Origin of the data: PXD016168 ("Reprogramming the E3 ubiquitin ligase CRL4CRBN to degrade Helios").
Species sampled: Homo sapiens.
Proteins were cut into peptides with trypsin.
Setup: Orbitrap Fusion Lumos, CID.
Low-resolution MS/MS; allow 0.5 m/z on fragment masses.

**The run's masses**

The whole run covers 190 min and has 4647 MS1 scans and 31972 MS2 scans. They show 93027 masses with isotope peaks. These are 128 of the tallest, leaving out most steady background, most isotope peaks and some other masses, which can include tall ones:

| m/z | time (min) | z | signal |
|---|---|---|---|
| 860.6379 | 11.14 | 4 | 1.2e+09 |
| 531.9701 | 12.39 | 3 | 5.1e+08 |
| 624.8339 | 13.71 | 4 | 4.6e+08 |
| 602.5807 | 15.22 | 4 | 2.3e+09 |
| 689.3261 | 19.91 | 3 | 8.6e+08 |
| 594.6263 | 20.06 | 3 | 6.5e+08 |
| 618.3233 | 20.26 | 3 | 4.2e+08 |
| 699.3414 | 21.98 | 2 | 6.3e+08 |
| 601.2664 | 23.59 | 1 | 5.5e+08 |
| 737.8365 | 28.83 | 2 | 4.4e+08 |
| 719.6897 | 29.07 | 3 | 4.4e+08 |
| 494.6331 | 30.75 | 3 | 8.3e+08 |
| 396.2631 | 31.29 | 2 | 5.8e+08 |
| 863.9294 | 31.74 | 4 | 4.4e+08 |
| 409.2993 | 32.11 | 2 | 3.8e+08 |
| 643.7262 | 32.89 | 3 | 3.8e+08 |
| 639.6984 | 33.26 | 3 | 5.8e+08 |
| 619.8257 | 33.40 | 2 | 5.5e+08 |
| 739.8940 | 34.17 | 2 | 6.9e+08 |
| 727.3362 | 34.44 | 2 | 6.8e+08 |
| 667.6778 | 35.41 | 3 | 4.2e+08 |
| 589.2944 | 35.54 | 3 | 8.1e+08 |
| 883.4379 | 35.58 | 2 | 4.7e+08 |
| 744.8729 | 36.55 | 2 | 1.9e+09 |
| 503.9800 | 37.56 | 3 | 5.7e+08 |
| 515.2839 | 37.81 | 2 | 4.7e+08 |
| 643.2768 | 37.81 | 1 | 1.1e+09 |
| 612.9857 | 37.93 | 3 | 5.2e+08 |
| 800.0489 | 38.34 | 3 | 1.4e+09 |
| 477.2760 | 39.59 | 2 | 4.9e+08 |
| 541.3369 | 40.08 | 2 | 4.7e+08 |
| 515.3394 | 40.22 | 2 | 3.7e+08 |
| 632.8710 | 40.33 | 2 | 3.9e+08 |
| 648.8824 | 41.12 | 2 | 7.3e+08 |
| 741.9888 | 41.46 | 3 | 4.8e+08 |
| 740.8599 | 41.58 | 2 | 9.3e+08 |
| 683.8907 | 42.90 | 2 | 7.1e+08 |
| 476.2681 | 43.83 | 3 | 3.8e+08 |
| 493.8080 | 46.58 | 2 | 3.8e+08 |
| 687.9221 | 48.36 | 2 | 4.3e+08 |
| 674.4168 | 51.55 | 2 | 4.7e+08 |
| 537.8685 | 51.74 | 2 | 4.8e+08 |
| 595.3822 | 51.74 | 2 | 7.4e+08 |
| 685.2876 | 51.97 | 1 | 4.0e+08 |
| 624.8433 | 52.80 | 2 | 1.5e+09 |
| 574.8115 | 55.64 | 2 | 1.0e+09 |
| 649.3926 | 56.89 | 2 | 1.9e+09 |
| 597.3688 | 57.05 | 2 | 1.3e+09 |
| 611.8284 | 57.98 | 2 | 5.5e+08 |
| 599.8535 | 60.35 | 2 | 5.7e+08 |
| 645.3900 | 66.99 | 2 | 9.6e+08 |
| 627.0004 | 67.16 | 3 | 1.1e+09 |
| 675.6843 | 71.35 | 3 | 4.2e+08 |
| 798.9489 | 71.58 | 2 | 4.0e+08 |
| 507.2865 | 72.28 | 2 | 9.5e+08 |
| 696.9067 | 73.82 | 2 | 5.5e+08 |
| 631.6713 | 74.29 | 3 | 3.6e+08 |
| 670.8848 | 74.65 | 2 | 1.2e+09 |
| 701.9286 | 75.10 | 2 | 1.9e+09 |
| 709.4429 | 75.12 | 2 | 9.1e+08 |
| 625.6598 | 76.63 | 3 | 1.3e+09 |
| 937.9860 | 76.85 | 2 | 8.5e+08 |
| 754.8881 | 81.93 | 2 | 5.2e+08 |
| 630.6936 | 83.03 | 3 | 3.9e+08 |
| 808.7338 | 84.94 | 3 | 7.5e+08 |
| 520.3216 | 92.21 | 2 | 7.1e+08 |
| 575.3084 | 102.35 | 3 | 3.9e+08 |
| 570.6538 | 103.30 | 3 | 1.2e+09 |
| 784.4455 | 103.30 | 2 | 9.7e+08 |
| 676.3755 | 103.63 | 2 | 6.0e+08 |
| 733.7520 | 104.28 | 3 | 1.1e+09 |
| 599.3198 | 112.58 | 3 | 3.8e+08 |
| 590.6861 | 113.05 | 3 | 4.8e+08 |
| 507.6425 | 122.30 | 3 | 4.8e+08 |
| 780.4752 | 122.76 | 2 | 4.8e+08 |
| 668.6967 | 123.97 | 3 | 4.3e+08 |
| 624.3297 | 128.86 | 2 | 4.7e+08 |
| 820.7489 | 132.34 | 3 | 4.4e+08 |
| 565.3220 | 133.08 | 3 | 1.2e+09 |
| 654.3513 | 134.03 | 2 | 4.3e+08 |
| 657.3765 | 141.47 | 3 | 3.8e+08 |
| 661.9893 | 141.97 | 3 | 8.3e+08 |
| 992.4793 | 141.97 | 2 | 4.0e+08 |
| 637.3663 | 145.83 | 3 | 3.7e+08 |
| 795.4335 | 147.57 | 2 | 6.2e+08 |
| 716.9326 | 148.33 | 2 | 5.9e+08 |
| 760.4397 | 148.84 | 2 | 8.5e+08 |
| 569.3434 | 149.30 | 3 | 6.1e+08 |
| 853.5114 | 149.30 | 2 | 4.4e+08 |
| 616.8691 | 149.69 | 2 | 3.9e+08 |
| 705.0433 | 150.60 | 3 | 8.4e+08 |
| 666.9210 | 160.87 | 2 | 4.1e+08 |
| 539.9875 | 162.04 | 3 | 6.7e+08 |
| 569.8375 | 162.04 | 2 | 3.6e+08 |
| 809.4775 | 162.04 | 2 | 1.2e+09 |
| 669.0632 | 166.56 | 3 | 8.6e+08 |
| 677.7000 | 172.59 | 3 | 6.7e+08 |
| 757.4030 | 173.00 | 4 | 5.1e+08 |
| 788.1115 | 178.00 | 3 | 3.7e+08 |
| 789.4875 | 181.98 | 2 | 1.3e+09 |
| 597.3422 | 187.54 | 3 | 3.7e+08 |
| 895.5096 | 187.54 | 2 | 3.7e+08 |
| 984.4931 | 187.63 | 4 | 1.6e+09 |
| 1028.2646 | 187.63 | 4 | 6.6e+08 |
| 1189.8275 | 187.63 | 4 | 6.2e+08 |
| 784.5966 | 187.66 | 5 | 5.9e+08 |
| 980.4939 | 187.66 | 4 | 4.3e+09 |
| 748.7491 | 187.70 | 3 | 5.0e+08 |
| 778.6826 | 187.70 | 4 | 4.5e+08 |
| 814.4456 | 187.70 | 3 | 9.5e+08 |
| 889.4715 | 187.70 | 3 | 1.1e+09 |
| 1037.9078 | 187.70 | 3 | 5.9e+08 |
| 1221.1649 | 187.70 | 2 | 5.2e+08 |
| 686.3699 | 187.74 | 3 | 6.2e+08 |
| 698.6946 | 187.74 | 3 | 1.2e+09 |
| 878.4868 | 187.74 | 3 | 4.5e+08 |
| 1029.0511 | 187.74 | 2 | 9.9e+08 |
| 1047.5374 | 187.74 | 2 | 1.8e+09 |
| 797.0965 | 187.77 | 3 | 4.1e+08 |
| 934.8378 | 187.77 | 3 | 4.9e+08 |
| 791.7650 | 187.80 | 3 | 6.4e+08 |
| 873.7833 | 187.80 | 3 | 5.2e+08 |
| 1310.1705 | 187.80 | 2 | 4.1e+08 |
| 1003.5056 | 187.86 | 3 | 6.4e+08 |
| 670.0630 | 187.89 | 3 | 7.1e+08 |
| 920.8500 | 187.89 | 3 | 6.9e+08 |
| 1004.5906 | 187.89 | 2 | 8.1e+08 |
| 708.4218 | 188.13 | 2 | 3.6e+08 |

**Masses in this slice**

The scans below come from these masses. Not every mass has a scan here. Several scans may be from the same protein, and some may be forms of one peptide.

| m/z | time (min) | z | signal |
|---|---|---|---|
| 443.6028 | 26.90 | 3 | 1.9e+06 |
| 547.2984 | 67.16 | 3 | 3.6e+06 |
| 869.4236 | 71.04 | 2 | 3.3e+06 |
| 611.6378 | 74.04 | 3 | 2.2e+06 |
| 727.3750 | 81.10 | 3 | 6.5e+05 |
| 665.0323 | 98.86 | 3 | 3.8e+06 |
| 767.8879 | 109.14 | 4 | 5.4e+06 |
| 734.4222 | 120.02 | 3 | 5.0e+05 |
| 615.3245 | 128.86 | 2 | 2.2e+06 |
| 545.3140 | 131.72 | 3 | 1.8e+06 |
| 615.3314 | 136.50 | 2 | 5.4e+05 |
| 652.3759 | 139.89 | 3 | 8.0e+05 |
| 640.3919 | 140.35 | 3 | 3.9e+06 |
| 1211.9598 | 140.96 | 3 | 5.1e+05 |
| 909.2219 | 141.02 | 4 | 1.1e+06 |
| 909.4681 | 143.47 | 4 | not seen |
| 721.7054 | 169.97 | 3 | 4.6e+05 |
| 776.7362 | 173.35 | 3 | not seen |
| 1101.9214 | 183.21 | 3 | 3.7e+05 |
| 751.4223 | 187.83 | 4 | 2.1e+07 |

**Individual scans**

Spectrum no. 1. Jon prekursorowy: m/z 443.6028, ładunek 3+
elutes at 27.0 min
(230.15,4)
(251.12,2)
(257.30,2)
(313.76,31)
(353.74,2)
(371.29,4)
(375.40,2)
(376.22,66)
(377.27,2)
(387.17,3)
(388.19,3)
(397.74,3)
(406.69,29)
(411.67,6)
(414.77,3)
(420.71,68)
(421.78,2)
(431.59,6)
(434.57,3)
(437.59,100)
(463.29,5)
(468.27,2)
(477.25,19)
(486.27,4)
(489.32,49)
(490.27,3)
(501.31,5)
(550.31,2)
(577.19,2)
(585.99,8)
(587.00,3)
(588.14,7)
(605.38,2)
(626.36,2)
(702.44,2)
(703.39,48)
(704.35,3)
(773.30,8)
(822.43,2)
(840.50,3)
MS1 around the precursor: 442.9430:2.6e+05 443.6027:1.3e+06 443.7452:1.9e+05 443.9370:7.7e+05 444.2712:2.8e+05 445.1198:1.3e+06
Best match: [TMT6plex]-SAISDHLK[TMT6plex]
Confidence: 99%
Also possible: nothing close
Peaks accounted for: 376.22 = y1 | 489.32 = y2 | 626.36 = y3 | 313.76 = y3 2+ | 371.29 = y4 2+ | 414.77 = y5 2+ | 388.19 = b2 | 501.31 = b3 | 703.39 = b5 | 840.50 = b6 | 420.71 = b6 2+ | 477.25 = b7 2+ | 406.69 = y5-NH3 2+ | 411.67 = b6-H2O 2+ | 468.27 = b7-H2O 2+ | 437.59 = p-H2O 3+ | 377.27 = y1 isotope | 490.27 = y2 isotope | 704.35 = b5 isotope

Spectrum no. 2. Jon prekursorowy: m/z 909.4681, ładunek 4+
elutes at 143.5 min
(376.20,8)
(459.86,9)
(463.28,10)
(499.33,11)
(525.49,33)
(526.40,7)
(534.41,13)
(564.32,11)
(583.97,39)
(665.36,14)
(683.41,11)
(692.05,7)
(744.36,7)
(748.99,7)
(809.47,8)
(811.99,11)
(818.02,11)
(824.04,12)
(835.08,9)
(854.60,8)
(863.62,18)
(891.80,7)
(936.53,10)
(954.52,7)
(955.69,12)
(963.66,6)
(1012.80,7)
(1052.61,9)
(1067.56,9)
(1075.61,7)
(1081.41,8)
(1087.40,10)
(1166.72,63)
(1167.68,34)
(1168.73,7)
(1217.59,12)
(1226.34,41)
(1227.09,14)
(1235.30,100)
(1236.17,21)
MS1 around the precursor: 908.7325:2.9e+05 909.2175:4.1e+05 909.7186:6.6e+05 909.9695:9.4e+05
Best match: [TMT6plex]-VGLPSPSSLVPGSSSQLSGN[Deamidated]GNSGTSGPSGSTTSK[TMT6plex]
Confidence: 65%
Also possible: [TMT6plex]-VGLPSPSSLVPGSSSQLSGNGN[Deamidated]SGTSGPSGSTTSK[TMT6plex] (10%); none of these (25%)
Peaks accounted for (first sequence): 376.20 = y1 | 463.28 = y2 | 564.32 = y3 | 665.36 = y4 | 809.47 = y6 | 692.05 = y13 2+ | 748.99 = y14 2+ | 835.08 = y16 2+ | 863.62 = y17 2+ | 963.66 = y19 2+ | 1235.30 = y25 2+ | 499.33 = b3 | 683.41 = b5 | 954.52 = b8 | 1067.56 = b9 | 534.41 = b9 2+ | 1166.72 = b10 | 583.97 = b10 2+ | 955.69 = b18 2+ | 854.60 = y17-H2O 2+ | 936.53 = b8-H2O | 1167.68 = b10 isotope

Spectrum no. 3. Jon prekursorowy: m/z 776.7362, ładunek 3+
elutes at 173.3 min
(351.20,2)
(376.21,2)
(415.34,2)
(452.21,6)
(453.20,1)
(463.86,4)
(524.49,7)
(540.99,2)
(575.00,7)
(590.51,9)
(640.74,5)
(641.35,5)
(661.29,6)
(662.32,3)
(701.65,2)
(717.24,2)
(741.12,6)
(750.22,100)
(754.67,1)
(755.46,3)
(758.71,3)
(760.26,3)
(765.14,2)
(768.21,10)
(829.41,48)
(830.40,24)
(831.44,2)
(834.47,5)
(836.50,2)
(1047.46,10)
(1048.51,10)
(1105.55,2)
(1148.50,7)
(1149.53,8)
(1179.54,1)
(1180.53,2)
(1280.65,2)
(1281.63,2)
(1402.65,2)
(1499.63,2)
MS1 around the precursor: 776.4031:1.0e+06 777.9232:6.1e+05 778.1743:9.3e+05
Best match: [TMT6plex]-GM[Oxidation]NLPAPPGVTPDDLDAFVR at M+1
Confidence: 90%
Also possible: nothing close
Peaks accounted for: 1047.46 = y9 | 524.49 = y9 2+ | 1148.50 = y10 | 575.00 = y10 2+ | 750.22 = y14 2+ | 661.29 = b4 | 829.41 = b6 | 463.86 = b7 2+ | 1179.54 = b10 | 590.51 = b10 2+ | 1280.65 = b11 | 640.74 = b11 2+ | 662.32 = b4 isotope | 830.40 = b6 isotope

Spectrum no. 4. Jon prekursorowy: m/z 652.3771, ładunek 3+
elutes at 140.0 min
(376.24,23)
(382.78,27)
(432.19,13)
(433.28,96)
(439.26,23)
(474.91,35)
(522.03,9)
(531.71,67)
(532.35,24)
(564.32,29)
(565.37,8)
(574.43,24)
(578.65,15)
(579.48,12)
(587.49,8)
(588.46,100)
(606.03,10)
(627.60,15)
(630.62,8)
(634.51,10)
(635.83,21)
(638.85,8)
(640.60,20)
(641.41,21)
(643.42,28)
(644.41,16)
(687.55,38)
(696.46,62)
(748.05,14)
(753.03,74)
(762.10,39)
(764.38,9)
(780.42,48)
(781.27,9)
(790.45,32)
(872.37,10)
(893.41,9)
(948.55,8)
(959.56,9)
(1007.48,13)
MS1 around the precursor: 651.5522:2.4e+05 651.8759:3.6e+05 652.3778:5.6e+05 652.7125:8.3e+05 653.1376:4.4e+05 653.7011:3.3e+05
Best match: [TMT6plex]-LVHNALANLESMGK[TMT6plex]
Confidence: 99%
Also possible: nothing close
Peaks accounted for: 376.24 = y1 | 433.28 = y2 | 564.32 = y3 | 780.42 = y5 | 893.41 = y6 | 1007.48 = y7 | 764.38 = b5 | 382.78 = b5 2+ | 439.26 = b6 2+ | 948.55 = b7 | 474.91 = b7 2+ | 531.71 = b8 2+ | 588.46 = b9 2+ | 696.46 = b11 2+ | 762.10 = b12 2+ | 790.45 = b13 2+ | 587.49 = y9-H2O 2+ | 687.55 = b11-H2O 2+ | 753.03 = b12-H2O 2+ | 565.37 = y3 isotope | 781.27 = y5 isotope

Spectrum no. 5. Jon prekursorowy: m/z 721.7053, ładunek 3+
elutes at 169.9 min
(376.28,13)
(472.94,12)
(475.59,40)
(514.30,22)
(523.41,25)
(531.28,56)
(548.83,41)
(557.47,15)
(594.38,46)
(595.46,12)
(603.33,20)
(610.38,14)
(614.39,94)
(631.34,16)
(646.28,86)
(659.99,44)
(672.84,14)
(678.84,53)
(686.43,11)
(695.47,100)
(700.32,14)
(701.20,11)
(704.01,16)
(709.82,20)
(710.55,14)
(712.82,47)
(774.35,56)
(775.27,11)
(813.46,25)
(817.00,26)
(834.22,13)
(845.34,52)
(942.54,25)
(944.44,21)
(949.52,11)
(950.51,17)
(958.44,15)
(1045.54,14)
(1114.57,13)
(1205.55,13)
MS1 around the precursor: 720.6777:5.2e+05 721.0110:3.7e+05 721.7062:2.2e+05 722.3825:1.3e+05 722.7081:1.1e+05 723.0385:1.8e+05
Best match: [TMT6plex]-LIDLEMTC[Carbamidomethyl]LAQDPTASR
Confidence: 99%
Also possible: nothing close
Peaks accounted for: 531.28 = y5 | 646.28 = y6 | 774.35 = y7 | 845.34 = y8 | 958.44 = y9 | 610.38 = y11 2+ | 813.46 = b5 | 944.44 = b6 | 472.94 = b6 2+ | 1045.54 = b7 | 523.41 = b7 2+ | 1205.55 = b8 | 603.33 = b8 2+ | 659.99 = b9 2+ | 695.47 = b10 2+ | 817.00 = b12 2+ | 594.38 = b8-H2O 2+ | 686.43 = b10-H2O 2+ | 942.54 = b15-H2O 2+ | 514.30 = y5-NH3 or b7-H2O 2+ | 775.27 = y7 isotope

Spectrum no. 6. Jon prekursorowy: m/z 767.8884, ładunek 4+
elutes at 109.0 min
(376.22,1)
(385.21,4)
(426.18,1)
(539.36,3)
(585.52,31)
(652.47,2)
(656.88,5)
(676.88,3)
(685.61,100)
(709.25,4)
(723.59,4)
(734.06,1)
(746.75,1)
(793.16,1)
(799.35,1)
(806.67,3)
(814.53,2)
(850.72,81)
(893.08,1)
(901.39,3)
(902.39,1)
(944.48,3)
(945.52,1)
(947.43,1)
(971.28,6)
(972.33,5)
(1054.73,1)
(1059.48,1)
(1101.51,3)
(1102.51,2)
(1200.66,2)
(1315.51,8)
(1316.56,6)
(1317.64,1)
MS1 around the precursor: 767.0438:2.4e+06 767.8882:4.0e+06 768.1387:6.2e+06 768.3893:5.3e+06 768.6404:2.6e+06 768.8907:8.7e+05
Best match: [TMT6plex]-YYSEEAEVDLRDPGRDYELYK[TMT6plex]
Confidence: 99%
Also possible: nothing close
Peaks accounted for: 539.36 = y2 | 652.47 = y3 | 944.48 = y5 | 685.61 = y9 2+ | 585.52 = y12 3+ | 656.88 = y14 3+ | 723.59 = y16 3+ | 901.39 = b5 | 1101.51 = b7 | 1315.51 = b9 | 850.72 = b12 2+ | 806.67 = b18 3+ | 902.39 = b5 isotope | 945.52 = y5 isotope | 1102.51 = b7 isotope | 1316.56 = b9 isotope

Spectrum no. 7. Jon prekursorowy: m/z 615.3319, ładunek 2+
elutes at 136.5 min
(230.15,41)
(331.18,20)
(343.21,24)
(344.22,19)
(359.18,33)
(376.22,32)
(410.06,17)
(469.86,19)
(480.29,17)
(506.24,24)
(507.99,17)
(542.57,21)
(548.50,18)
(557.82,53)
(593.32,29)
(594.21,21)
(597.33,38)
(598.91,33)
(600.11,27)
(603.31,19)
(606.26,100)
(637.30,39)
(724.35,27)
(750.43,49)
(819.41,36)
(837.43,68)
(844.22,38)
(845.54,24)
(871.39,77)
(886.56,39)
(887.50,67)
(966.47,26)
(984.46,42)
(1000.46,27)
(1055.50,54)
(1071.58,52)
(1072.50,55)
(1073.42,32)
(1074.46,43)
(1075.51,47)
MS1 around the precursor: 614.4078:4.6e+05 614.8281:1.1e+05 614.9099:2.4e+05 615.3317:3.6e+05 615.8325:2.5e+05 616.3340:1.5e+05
Best match: [TMT6plex]-EFMLSFAR
Confidence: 99%
Also possible: nothing close
Peaks accounted for: 480.29 = y4 | 593.32 = y5 | 724.35 = y6 | 871.39 = y7 | 359.18 = b1 | 506.24 = b2 | 637.30 = b3 | 750.43 = b4 | 837.43 = b5 | 984.46 = b6 | 1055.50 = b7 | 819.41 = b5-H2O | 966.47 = b6-H2O | 331.18 = a1 | 606.26 = p-H2O 2+

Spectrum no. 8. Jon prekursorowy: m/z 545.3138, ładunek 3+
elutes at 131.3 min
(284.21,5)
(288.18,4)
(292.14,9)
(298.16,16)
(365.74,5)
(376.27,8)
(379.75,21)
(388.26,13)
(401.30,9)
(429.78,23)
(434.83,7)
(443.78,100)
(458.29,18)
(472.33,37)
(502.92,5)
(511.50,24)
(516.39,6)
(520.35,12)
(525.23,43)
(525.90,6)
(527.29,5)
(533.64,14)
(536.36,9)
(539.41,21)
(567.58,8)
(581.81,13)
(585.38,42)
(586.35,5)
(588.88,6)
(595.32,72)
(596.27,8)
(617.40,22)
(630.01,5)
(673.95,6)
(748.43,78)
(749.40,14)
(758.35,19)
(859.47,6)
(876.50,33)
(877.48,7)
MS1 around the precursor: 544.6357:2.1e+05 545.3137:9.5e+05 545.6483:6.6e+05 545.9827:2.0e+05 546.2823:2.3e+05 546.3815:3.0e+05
Best match: [TMT6plex]-LDHYQYLALLR
Confidence: 99%
Also possible: nothing close
Peaks accounted for: 288.18 = y2 | 401.30 = y3 | 472.33 = y4 | 585.38 = y5 | 748.43 = y6 | 876.50 = y7 | 520.35 = y8 2+ | 588.88 = y9 2+ | 458.29 = b2 | 595.32 = b3 | 298.16 = b3 2+ | 758.35 = b4 | 379.75 = b4 2+ | 443.78 = b5 2+ | 525.23 = b6 2+ | 581.81 = b7 2+ | 617.40 = b8 2+ | 673.95 = b9 2+ | 859.47 = y7-NH3 | 434.83 = b5-H2O 2+ | 516.39 = b6-H2O 2+ | 539.41 = p-H2O 3+ | 586.35 = y5 isotope | 596.27 = b3 isotope | 749.40 = y6 isotope | 877.48 = y7 isotope

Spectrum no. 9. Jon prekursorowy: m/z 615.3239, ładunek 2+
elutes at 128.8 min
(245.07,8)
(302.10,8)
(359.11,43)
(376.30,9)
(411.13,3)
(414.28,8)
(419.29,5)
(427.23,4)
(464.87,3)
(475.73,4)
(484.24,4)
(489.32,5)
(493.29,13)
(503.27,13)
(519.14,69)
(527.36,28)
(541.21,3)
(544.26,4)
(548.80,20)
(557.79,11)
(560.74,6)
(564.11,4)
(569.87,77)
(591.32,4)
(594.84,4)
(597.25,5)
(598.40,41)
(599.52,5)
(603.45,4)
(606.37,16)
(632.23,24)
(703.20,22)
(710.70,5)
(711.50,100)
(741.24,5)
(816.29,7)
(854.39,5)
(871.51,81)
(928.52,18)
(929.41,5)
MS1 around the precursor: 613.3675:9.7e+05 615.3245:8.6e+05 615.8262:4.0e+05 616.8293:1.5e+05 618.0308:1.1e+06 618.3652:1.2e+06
Best match: [TMT6plex]-ALLALC[Carbamidomethyl]GGED[Dehydrated]
Confidence: 50%
Also possible: [TMT6plex]-ALLALC[Carbamidomethyl]GGE[Dehydrated]D (40%)
Peaks accounted for (first sequence): 245.07 = y2 | 302.10 = y3 | 359.11 = y4 | 519.14 = y5 | 632.23 = y6 | 703.20 = y7 | 816.29 = y8 | 414.28 = b2 | 527.36 = b3 | 598.40 = b4 | 711.50 = b5 | 871.51 = b6 | 928.52 = b7 | 606.37 = p-H2O 2+ | 599.52 = b4 isotope

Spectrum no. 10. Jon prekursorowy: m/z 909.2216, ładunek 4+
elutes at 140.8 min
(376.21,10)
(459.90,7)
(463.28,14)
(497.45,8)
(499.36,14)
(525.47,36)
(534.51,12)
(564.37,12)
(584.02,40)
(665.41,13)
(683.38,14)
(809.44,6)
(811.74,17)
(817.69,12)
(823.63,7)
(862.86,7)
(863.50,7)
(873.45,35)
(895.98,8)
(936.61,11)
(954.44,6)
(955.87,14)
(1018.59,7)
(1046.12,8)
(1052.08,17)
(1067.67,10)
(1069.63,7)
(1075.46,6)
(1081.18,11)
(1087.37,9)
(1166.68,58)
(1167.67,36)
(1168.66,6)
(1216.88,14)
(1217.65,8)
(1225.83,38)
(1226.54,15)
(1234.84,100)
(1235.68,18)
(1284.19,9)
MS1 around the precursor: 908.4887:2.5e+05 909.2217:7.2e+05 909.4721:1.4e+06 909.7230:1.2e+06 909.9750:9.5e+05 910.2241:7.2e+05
Best match: [TMT6plex]-VGLPSPSSLVPGSSSQLSGNGNSGTSGPSGSTTSK[TMT6plex]
Confidence: 90%
Also possible: nothing close
Peaks accounted for: 376.21 = y1 | 463.28 = y2 | 564.37 = y3 | 665.41 = y4 | 809.44 = y6 | 497.45 = y8 2+ | 862.86 = y17 2+ | 1234.84 = y25 2+ | 499.36 = b3 | 683.38 = b5 | 1067.67 = b9 | 534.51 = b9 2+ | 1166.68 = b10 | 584.02 = b10 2+ | 955.87 = b18 2+ | 1069.63 = b21 2+ | 936.61 = b8-H2O | 1167.67 = b10 isotope

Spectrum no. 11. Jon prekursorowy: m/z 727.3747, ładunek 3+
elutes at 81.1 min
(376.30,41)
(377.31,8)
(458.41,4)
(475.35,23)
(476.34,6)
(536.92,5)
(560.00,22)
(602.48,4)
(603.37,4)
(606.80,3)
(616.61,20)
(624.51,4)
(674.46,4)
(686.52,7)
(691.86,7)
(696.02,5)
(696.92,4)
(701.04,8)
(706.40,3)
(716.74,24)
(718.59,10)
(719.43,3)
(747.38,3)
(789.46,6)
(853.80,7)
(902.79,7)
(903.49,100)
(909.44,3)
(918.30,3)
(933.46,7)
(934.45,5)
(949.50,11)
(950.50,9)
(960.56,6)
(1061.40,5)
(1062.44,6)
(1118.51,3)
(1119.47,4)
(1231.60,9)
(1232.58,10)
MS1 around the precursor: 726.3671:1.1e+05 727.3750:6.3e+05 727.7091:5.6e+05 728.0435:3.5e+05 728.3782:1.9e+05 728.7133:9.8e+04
Best match: [TMT6plex]-EEQMSVQGIC[Carbamidomethyl]ADQVK[TMT6plex]
Confidence: 99%
Also possible: nothing close
Peaks accounted for: 376.30 = y1 | 475.35 = y2 | 603.37 = y3 | 718.59 = y4 | 789.46 = y5 | 949.50 = y6 | 1062.44 = y7 | 1119.47 = y8 | 624.51 = y9 2+ | 747.38 = b4 | 933.46 = b6 | 1061.40 = b7 | 1118.51 = b8 | 560.00 = b8 2+ | 1231.60 = b9 | 616.61 = b9 2+ | 377.31 = y1 isotope | 476.34 = y2 isotope | 719.43 = y4 isotope | 934.45 = b6 isotope

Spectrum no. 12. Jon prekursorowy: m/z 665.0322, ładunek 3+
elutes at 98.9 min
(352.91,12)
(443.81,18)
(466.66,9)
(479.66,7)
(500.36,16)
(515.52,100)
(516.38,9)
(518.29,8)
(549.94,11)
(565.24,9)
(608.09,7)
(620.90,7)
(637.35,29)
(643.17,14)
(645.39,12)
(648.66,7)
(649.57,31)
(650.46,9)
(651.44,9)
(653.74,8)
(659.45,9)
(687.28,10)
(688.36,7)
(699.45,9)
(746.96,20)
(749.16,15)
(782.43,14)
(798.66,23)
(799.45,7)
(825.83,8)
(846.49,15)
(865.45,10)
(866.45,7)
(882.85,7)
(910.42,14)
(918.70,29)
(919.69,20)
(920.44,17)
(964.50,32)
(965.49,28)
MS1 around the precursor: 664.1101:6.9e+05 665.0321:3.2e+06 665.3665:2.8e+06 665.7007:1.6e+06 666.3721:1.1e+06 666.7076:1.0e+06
Best match: [TMT6plex]-NGFRPLDVSLYAQQR
Confidence: 90%
Also possible: nothing close
Peaks accounted for: 865.45 = y7 | 964.50 = y8 | 645.39 = y11 2+ | 825.83 = y14 2+ | 352.91 = b4 2+ | 515.52 = b7 2+ | 565.24 = b8 2+ | 910.42 = b14 2+ | 687.28 = b4-NH3 | 866.45 = y7 isotope

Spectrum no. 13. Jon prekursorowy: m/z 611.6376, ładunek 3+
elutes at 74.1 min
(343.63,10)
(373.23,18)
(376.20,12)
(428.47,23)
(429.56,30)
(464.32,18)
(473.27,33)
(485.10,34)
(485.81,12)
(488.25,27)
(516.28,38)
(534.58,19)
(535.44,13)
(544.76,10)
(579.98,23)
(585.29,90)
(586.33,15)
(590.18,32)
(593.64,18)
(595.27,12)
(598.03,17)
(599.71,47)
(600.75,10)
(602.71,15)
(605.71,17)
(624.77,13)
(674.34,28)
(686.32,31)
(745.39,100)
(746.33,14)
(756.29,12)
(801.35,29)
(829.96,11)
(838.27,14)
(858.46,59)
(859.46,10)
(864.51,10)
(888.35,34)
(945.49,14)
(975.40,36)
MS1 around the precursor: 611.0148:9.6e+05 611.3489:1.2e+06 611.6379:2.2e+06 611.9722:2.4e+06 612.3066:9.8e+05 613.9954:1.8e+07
Best match: [TMT6plex]-SLEDALSSDTS[Dehydrated]GHFR
Confidence: 75%
Also possible: [TMT6plex]-SLEDALSSDT[Dehydrated]SGHFR (15%)
Peaks accounted for (first sequence): 516.28 = y4 | 585.29 = y5 | 686.32 = y6 | 343.63 = y6 2+ | 801.35 = y7 | 888.35 = y8 | 975.40 = y9 | 488.25 = y9 2+ | 544.76 = y10 2+ | 674.34 = b4 | 745.39 = b5 | 858.46 = b6 | 945.49 = b7 | 473.27 = b7 2+ | 624.77 = b10 2+ | 756.29 = b13 2+ | 829.96 = b14 2+ | 464.32 = b7-H2O 2+ | 605.71 = p-H2O 3+ | 586.33 = y5 isotope | 746.33 = b5 isotope | 859.46 = b6 isotope

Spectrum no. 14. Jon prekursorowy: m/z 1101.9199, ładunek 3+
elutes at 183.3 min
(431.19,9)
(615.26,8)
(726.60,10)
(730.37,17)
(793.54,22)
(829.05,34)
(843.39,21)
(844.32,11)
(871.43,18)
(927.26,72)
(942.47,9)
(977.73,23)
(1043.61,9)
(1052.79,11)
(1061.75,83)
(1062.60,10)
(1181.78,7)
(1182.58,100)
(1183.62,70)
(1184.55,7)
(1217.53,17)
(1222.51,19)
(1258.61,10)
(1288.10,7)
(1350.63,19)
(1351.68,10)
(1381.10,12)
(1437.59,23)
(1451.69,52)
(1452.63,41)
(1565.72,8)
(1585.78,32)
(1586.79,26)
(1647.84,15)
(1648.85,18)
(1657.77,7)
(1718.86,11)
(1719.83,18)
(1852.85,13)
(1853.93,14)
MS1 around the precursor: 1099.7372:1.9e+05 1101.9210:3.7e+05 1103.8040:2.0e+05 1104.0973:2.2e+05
Best match: [TMT6plex]-VQPVM[Oxidation]APDVPATPVAPTESQTVLDALQQR
Confidence: 90%
Also possible: nothing close
Peaks accounted for: 431.19 = y3 | 615.26 = y5 | 730.37 = y6 | 843.39 = y7 | 942.47 = y8 | 1043.61 = y9 | 1258.61 = y11 | 1585.78 = y14 | 793.54 = y14 2+ | 829.05 = y15 2+ | 1852.85 = y17 | 927.26 = y17 2+ | 977.73 = y18 2+ | 1061.75 = y20 2+ | 1217.53 = y23 2+ | 871.43 = b6 | 1182.58 = b9 | 1350.63 = b11 | 1451.69 = b12 | 726.60 = b12 2+ | 1647.84 = b14 | 1718.86 = b15 | 1181.78 = b21 2+ | 1288.10 = b23 2+ | 1381.10 = b25 2+ | 1437.59 = b26 2+ | 1565.72 = b28 2+ | 844.32 = y7 isotope | 1183.62 = b9 isotope | 1351.68 = b11 isotope | 1452.63 = b12 isotope | 1586.79 = y14 isotope | 1648.85 = b14 isotope | 1853.93 = y17 isotope

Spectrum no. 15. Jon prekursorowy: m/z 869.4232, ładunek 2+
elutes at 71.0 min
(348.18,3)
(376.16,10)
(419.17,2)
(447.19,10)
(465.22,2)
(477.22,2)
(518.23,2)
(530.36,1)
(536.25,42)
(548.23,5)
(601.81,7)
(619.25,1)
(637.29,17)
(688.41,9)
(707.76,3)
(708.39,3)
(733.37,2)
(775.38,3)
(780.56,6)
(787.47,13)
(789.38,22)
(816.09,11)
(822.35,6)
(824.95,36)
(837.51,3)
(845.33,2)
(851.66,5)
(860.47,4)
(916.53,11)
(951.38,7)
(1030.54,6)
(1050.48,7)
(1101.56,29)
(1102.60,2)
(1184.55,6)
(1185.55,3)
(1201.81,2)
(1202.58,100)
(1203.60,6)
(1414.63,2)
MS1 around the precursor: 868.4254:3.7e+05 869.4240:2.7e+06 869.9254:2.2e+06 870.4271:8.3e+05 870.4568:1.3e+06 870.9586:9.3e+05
Best match: [TMT6plex]-EETVVENATPDYAA
Confidence: 99%
Also possible: nothing close
Peaks accounted for: 536.25 = y5 | 637.29 = y6 | 708.39 = y7 | 822.35 = y8 | 951.38 = y9 | 1050.48 = y10 | 688.41 = b4 | 787.47 = b5 | 916.53 = b6 | 1030.54 = b7 | 1101.56 = b8 | 1202.58 = b9 | 1414.63 = b11 | 518.23 = y5-H2O | 619.25 = y6-H2O | 1184.55 = b9-H2O | 860.47 = p-H2O 2+ | 1102.60 = b8 isotope | 1203.60 = b9 isotope

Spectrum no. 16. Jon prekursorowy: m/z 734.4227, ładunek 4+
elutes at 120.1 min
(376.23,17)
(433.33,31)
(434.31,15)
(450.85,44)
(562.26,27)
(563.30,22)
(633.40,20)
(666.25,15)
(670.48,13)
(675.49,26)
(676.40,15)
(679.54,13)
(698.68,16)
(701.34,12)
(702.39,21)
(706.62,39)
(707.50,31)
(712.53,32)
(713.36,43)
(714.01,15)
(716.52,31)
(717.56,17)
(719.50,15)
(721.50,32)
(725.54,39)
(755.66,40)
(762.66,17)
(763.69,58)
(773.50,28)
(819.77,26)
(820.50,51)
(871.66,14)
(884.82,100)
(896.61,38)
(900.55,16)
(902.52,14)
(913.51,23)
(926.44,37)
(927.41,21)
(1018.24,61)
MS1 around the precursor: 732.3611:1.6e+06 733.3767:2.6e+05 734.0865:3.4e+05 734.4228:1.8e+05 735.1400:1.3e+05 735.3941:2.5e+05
Best match: not identified

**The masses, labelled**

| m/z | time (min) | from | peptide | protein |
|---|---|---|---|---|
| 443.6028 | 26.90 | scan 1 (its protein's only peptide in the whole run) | [TMT6plex]-SAISDHLK[TMT6plex] | CGGBP1 (rests on one peptide) |
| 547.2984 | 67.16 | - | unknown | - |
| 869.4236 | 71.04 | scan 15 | [TMT6plex]-EETVVENATPDYAA | NELFA |
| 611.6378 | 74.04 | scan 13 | [TMT6plex]-SLEDALSSDTS[Dehydrated]GHFR (site uncertain) | ANXA6 |
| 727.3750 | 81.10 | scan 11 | [TMT6plex]-EEQMSVQGIC[Carbamidomethyl]ADQVK[TMT6plex] | EPG5 |
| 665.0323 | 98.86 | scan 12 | [TMT6plex]-NGFRPLDVSLYAQQR | LARP4B |
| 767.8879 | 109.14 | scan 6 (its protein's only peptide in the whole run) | [TMT6plex]-YYSEEAEVDLRDPGRDYELYK[TMT6plex] | THOC5 (rests on one peptide) |
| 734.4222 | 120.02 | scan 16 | unknown | - |
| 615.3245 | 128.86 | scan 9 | [TMT6plex]-ALLALC[Carbamidomethyl]GGED[Dehydrated] (site uncertain) | ANXA6 |
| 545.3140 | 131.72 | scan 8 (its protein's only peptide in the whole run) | [TMT6plex]-LDHYQYLALLR | BLTP3A (rests on one peptide) |
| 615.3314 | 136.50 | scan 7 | [TMT6plex]-EFMLSFAR | SMARCD1 |
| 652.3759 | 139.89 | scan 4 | [TMT6plex]-LVHNALANLESMGK[TMT6plex] | a variant or close relative of NOL8 |
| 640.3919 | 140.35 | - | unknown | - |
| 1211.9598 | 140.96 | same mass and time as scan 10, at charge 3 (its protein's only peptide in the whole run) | [TMT6plex]-VGLPSPSSLVPGSSSQLSGNGNSGTSGPSGSTTSK[TMT6plex] | INTS12 (rests on one peptide) |
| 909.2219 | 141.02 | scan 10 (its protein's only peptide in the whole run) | [TMT6plex]-VGLPSPSSLVPGSSSQLSGNGNSGTSGPSGSTTSK[TMT6plex] | INTS12 (rests on one peptide) |
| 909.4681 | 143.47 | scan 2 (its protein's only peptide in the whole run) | [TMT6plex]-VGLPSPSSLVPGSSSQLSGN[Deamidated]GNSGTSGPSGSTTSK[TMT6plex] (uncertain) | INTS12, if the peptide is right (rests on one peptide) |
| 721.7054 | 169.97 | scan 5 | [TMT6plex]-LIDLEMTC[Carbamidomethyl]LAQDPTASR | EPG5 |
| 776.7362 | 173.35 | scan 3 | [TMT6plex]-GM[Oxidation]NLPAPPGVTPDDLDAFVR at M+1 | CC2D1B |
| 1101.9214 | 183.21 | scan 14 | [TMT6plex]-VQPVM[Oxidation]APDVPATPVAPTESQTVLDALQQR | CC2D1B |
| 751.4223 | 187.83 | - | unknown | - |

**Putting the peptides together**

- Scans 3 and 14: 2 peptides of Coiled-coil and C2 domain-containing protein 1B (CC2D1B, Q5T0F9). These scans cover residues 363-391 and 708-727 of its 858 residues.
- Scans 5 and 11: 2 peptides of Ectopic P granules protein 5 homolog (EPG5, Q9HCE0). These scans cover residues 330-344 and 1938-1954 of its 2579 residues.
- Scans 9 and 13: 2 peptides of Annexin A6 (ANXA6, P08133). These scans cover residues 484-498 and 664-673 of its 673 residues.